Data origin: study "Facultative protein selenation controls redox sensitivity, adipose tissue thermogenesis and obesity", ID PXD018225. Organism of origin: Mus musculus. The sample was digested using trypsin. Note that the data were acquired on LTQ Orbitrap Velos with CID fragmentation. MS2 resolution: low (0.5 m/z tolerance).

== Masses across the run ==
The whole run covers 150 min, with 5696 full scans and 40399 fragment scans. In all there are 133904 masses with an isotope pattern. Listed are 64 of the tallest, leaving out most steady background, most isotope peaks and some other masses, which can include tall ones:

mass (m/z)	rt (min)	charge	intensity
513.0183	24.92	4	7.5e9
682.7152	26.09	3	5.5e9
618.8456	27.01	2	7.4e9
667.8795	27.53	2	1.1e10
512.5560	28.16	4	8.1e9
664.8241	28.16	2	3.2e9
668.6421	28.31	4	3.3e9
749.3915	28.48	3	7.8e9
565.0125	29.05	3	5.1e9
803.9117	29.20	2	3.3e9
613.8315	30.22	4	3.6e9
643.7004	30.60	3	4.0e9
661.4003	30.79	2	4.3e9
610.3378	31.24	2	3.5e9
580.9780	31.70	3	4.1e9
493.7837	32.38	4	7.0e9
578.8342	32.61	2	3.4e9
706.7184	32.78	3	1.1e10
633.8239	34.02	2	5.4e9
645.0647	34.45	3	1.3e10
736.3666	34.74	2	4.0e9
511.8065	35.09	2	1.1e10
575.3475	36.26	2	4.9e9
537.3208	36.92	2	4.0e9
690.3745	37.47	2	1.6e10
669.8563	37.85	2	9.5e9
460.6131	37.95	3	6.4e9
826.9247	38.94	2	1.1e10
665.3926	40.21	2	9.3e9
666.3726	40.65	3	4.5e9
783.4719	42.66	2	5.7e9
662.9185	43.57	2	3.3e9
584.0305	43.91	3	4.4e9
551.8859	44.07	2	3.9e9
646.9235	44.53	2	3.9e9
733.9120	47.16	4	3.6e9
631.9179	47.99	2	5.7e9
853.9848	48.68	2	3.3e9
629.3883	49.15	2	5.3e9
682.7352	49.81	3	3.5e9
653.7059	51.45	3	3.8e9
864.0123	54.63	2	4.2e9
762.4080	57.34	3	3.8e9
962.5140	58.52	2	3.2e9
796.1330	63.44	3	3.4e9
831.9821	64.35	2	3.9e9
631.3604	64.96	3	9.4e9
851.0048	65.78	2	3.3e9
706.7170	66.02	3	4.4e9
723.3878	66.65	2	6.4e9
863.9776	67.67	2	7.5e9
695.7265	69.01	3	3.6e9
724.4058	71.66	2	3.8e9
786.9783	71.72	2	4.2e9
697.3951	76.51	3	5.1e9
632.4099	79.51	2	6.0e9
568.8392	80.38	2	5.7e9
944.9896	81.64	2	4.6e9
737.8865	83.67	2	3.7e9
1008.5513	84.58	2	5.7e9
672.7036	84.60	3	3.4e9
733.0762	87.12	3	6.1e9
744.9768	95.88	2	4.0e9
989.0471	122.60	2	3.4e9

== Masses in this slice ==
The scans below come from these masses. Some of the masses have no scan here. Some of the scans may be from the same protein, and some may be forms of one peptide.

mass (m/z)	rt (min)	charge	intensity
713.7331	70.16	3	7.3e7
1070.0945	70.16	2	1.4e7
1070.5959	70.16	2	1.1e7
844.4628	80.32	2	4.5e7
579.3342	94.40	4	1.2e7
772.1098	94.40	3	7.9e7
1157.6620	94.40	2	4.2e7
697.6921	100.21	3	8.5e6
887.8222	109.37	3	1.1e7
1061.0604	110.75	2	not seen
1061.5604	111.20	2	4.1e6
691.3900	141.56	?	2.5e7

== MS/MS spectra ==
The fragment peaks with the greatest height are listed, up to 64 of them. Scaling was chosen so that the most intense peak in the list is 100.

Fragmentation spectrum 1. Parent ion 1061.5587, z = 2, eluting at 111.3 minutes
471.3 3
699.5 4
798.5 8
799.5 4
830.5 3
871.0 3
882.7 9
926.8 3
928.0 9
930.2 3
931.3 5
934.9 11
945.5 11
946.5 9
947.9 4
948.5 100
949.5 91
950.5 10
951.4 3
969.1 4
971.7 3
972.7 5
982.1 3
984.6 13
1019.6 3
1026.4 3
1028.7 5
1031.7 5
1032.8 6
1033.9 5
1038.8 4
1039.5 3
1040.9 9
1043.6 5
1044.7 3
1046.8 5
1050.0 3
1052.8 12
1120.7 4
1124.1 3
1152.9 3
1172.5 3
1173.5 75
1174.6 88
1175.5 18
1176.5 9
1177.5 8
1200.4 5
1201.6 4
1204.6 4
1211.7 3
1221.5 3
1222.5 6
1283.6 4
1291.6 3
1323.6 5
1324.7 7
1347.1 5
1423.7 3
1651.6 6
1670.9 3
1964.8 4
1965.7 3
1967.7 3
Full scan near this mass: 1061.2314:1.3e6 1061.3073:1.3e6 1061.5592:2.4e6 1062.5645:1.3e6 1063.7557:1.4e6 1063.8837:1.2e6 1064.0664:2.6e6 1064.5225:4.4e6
Best hit: (tmt)-LQC(nem)VFLDPASAGIGYGR as its M+1 isotope
Confidence in the match: 0.60
Interpreted peaks: 471.3 (b2); 699.5 (b3); 798.5 (b4); 799.5 (b4+i); 945.5 (b5); 948.5 (y10); 1173.5 (b7); 1324.7 (b9-NH3)

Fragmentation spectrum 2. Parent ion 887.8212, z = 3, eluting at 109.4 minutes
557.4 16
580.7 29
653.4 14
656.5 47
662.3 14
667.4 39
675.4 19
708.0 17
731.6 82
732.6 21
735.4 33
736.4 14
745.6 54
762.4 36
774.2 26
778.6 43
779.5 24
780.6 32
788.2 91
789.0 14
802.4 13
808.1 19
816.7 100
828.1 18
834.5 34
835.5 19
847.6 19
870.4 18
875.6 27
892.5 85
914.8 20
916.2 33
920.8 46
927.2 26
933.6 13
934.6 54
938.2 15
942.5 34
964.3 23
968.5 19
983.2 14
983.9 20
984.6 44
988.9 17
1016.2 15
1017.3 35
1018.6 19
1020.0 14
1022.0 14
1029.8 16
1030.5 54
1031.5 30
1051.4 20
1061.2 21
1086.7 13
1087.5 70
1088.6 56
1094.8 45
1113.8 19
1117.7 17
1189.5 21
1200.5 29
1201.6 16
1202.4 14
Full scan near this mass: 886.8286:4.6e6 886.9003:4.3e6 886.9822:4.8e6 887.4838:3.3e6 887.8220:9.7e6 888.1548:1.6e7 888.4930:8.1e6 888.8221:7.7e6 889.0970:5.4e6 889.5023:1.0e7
Best hit: (tmt)-QLILVGDHC(nem)QLGPVVMC(nem)K(tmt)
Confidence in the match: 0.99
Interpreted peaks: 667.4 (b9(2+)); 731.6 (b10(2+)); 735.4 (y3); 736.4 (y3+i); 788.2 (b11(2+)); 816.7 (b12(2+)); 834.5 (y4); 835.5 (y4+i); 847.6 (y11(2+)); 914.8 (b14(2+)); 933.6 (y5 or y13(2+)); 964.3 (b15(2+)); 968.5 (b7); 983.2 (y14(2+)); 1029.8 (b16(2+)); 1030.5 (y6); 1031.5 (y6+i); 1087.5 (y7); 1088.6 (y7+i); 1200.5 (y8); 1201.6 (y8+i)

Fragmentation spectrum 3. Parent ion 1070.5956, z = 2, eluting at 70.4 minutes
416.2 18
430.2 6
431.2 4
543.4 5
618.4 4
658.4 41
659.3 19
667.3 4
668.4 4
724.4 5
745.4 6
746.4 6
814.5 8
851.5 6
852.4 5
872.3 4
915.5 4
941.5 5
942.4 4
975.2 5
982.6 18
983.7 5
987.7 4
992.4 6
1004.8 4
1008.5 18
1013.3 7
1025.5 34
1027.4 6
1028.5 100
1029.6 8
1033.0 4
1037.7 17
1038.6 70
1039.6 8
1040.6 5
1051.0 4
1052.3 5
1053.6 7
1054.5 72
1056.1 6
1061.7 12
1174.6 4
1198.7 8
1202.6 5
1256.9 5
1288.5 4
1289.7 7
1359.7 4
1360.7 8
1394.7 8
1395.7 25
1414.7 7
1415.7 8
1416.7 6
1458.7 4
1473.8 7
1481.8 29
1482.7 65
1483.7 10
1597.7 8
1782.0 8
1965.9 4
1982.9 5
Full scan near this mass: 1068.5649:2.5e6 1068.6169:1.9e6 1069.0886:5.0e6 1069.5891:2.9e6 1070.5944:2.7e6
Best hit: (tmt)-EAIDSPVSFLALHNQIR as its M+1 isotope
Confidence in the match: 0.75
Lower-ranked matches: (tmt)-EAIDSPVSFLALHN(deam)QIR [0.20]
Interpreted peaks, assuming the first: 416.2 (y3); 430.2 (b2); 543.4 (b3); 658.4 (b4); 659.3 (b4+i); 667.3 (y5); 745.4 (b5); 814.5 (a6); 851.5 (y7); 941.5 (b7); 1028.5 (b8); 1029.6 (b8+i); 1198.7 (y10); 1359.7 (b11); 1394.7 (y12); 1481.8 (y13)

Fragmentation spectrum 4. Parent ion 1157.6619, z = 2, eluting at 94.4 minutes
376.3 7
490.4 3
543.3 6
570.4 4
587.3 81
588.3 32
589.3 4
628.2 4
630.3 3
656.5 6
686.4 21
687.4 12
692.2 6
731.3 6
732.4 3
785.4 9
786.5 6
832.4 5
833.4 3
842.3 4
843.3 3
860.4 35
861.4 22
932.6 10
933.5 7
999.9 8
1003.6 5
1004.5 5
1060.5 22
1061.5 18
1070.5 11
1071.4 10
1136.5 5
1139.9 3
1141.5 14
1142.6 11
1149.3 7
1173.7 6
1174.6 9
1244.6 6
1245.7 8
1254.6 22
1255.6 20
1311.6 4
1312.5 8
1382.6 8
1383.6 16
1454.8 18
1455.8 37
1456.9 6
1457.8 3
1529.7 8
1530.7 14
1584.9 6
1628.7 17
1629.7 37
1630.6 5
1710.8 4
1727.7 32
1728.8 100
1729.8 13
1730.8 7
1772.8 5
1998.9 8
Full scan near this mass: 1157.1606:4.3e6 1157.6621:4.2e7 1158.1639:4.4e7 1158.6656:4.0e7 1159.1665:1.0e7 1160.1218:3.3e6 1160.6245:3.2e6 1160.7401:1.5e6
Best hit: (tmt)-SPESTEPLALGAFVVPNK(tmt)
Confidence in the match: 0.99
Interpreted peaks: 376.3 (y1); 490.4 (y2); 543.3 (b3); 570.4 (y3-NH3); 587.3 (y3); 588.3 (y3+i); 630.3 (b4); 686.4 (y4); 687.4 (y4+i); 731.3 (b5); 732.4 (b5+i); 785.4 (y5); 832.4 (a6); 842.3 (b6-H2O); 860.4 (b6); 861.4 (b6+i); 932.6 (y6); 933.5 (y6+i); 999.9 (y17(2+)); 1003.6 (y7); 1060.5 (y8); 1061.5 (y8+i); 1070.5 (b8); 1141.5 (b9); 1142.6 (b9+i); 1173.7 (y9); 1244.6 (y10); 1254.6 (b10); 1255.6 (b10+i); 1311.6 (b11); 1382.6 (b12); 1454.8 (y12); 1529.7 (b13); 1628.7 (b14); 1710.8 (b15-NH3); 1727.7 (b15)

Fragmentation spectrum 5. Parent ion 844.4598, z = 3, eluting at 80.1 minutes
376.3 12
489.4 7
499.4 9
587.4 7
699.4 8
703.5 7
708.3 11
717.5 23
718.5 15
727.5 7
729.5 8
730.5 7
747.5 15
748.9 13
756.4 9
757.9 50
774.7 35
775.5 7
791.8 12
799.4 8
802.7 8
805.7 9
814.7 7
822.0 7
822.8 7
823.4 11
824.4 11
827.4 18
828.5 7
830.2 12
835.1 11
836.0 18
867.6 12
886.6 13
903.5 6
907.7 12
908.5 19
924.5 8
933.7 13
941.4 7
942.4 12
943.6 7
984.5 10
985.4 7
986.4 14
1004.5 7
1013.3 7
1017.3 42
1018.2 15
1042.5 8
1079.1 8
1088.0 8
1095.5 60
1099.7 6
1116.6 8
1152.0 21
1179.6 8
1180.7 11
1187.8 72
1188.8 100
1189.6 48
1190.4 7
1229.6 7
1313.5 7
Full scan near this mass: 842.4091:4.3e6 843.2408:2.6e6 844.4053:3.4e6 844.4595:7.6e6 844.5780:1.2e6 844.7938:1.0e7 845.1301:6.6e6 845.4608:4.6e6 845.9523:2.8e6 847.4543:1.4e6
Best hit: (tmt)-LGVC(nem)AGESSAWGSVRPLMK(tmt)
Confidence in the match: 0.99
Interpreted peaks: 376.3 (y1); 499.4 (b3); 708.3 (b11(2+)); 717.5 (y4); 727.5 (b4); 774.7 (y12(2+)); 827.4 (a6); 830.2 (b14(2+) or y13-H2O(2+)); 867.6 (y14(2+)); 984.5 (b7); 985.4 (b7+i); 1013.3 (b17(2+)); 1017.3 (y16(2+)); 1042.5 (y7-NH3); 1095.5 (y18(2+)); 1099.7 (y8-NH3); 1116.6 (y8); 1229.6 (b10)

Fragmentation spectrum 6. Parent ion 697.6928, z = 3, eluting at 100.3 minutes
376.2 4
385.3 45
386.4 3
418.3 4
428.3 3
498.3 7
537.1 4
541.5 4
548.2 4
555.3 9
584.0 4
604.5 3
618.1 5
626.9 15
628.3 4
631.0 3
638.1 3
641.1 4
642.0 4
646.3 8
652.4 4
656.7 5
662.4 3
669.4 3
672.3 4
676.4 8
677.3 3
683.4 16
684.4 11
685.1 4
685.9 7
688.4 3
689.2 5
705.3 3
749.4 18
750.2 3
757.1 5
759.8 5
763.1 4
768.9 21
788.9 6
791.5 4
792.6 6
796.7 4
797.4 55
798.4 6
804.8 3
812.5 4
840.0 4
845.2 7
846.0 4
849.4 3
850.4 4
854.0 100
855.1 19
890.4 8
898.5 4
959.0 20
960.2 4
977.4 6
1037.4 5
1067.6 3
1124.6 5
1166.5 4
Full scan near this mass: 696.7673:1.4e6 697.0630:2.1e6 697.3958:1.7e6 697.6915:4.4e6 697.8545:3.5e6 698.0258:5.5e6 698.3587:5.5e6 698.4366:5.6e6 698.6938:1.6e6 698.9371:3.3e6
Best hit: (tmt)-DAFC(nem)VFEQNQGLPLR
Confidence in the match: 0.99
Interpreted peaks: 385.3 (y3); 386.4 (y3+i); 498.3 (y4); 555.3 (y5); 683.4 (y6); 768.9 (b10(2+)); 791.5 (b4); 797.4 (y7 or b11(2+)); 854.0 (b12(2+)); 890.4 (b5); 959.0 (b14(2+)); 1037.4 (b6); 1166.5 (b7)

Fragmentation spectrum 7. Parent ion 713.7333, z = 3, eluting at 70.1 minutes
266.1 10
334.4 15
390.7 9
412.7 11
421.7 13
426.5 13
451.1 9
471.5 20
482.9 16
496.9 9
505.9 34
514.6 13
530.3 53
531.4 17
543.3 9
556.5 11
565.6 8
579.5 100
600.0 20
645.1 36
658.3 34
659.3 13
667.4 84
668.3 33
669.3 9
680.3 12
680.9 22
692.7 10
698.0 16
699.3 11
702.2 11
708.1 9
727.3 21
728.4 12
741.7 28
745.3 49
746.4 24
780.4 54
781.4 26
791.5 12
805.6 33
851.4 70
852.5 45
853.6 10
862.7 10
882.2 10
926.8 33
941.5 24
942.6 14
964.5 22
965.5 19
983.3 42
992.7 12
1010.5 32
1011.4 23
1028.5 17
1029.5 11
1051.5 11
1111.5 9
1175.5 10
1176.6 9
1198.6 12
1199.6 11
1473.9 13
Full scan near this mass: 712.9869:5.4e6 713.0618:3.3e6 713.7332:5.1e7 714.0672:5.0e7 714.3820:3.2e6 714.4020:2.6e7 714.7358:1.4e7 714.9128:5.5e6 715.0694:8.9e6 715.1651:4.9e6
Best hit: (tmt)-EAIDSPVSFLALHNQIR
Confidence in the match: 0.99
Interpreted peaks: 334.4 (y5(2+)); 390.7 (y6(2+)); 482.9 (y8(2+)); 505.9 (b8-H2O(2+)); 530.3 (y4); 531.4 (y4+i); 543.3 (b3); 556.5 (y9(2+)); 579.5 (b9-H2O(2+)); 600.0 (y10(2+)); 645.1 (b10(2+)); 658.3 (b4); 659.3 (b4+i); 667.4 (y5); 668.3 (y5+i); 680.3 (b11(2+)); 698.0 (y12(2+)); 727.3 (b5-H2O); 728.4 (b5-H2O+i); 741.7 (y13(2+)); 745.3 (b5); 746.4 (b5+i); 780.4 (y6); 781.4 (y6+i); 805.6 (b13(2+)); 851.4 (y7); 852.5 (y7+i); 862.7 (b14(2+)); 926.8 (b15(2+)); 941.5 (b7); 942.6 (b7+i); 964.5 (y8); 983.3 (b16(2+)); 1010.5 (b8-H2O); 1011.4 (b8-H2O+i); 1028.5 (b8); 1029.5 (b8+i); 1111.5 (y9); 1175.5 (b9); 1176.6 (b9+i); 1198.6 (y10); 1199.6 (y10+i)

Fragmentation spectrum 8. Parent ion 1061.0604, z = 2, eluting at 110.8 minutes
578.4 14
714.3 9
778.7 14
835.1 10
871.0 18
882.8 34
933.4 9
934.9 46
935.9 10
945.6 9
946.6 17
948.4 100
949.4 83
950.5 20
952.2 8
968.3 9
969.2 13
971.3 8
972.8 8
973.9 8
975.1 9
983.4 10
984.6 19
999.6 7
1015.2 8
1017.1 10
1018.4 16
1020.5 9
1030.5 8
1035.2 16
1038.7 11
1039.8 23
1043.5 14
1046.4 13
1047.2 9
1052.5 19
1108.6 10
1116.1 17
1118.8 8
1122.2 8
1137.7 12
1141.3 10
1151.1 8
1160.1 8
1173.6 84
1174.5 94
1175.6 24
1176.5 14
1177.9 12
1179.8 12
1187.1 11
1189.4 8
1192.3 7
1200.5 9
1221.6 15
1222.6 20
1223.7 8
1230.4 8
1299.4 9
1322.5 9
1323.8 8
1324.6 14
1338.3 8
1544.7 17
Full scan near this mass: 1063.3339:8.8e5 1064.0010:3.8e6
Best hit: (tmt)-LQC(nem)VFLDPASAGIGYGR
Confidence in the match: 0.60
Interpreted peaks: 945.6 (b5); 948.4 (y10); 1030.5 (a6); 1173.6 (b7); 1324.6 (b9-NH3)

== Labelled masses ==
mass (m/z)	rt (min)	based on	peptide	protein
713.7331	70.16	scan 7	(tmt)-EAIDSPVSFLALHNQIR	Upf1
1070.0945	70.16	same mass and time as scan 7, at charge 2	(tmt)-EAIDSPVSFLALHNQIR	Upf1
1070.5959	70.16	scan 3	(tmt)-EAIDSPVSFLALHNQIR as its M+1 isotope (uncertain)	Upf1
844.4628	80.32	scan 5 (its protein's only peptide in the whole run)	(tmt)-LGVC(nem)AGESSAWGSVRPLMK(tmt)	Plpp6 (rests on one peptide)
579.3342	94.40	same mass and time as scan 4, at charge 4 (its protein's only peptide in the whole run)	(tmt)-SPESTEPLALGAFVVPNK(tmt)	Exog (rests on one peptide)
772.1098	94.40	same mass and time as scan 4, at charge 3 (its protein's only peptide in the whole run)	(tmt)-SPESTEPLALGAFVVPNK(tmt)	Exog (rests on one peptide)
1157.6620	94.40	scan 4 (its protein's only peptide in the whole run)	(tmt)-SPESTEPLALGAFVVPNK(tmt)	Exog (rests on one peptide)
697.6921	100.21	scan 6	(tmt)-DAFC(nem)VFEQNQGLPLR	Aoc3
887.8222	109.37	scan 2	(tmt)-QLILVGDHC(nem)QLGPVVMC(nem)K(tmt)	Upf1
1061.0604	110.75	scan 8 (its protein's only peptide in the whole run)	(tmt)-LQC(nem)VFLDPASAGIGYGR (uncertain)	Arhgap35, if the peptide is right (rests on one peptide)
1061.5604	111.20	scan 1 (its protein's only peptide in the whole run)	(tmt)-LQC(nem)VFLDPASAGIGYGR as its M+1 isotope (uncertain)	Arhgap35, if the peptide is right (rests on one peptide)
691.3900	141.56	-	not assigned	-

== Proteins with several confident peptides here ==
- Scans 2, 3 and 7: 2 peptides of Regulator of nonsense transcripts 1 (Upf1, Q9EPU0). These scans cover residues 556-572 and 662-679 of its 1124 residues.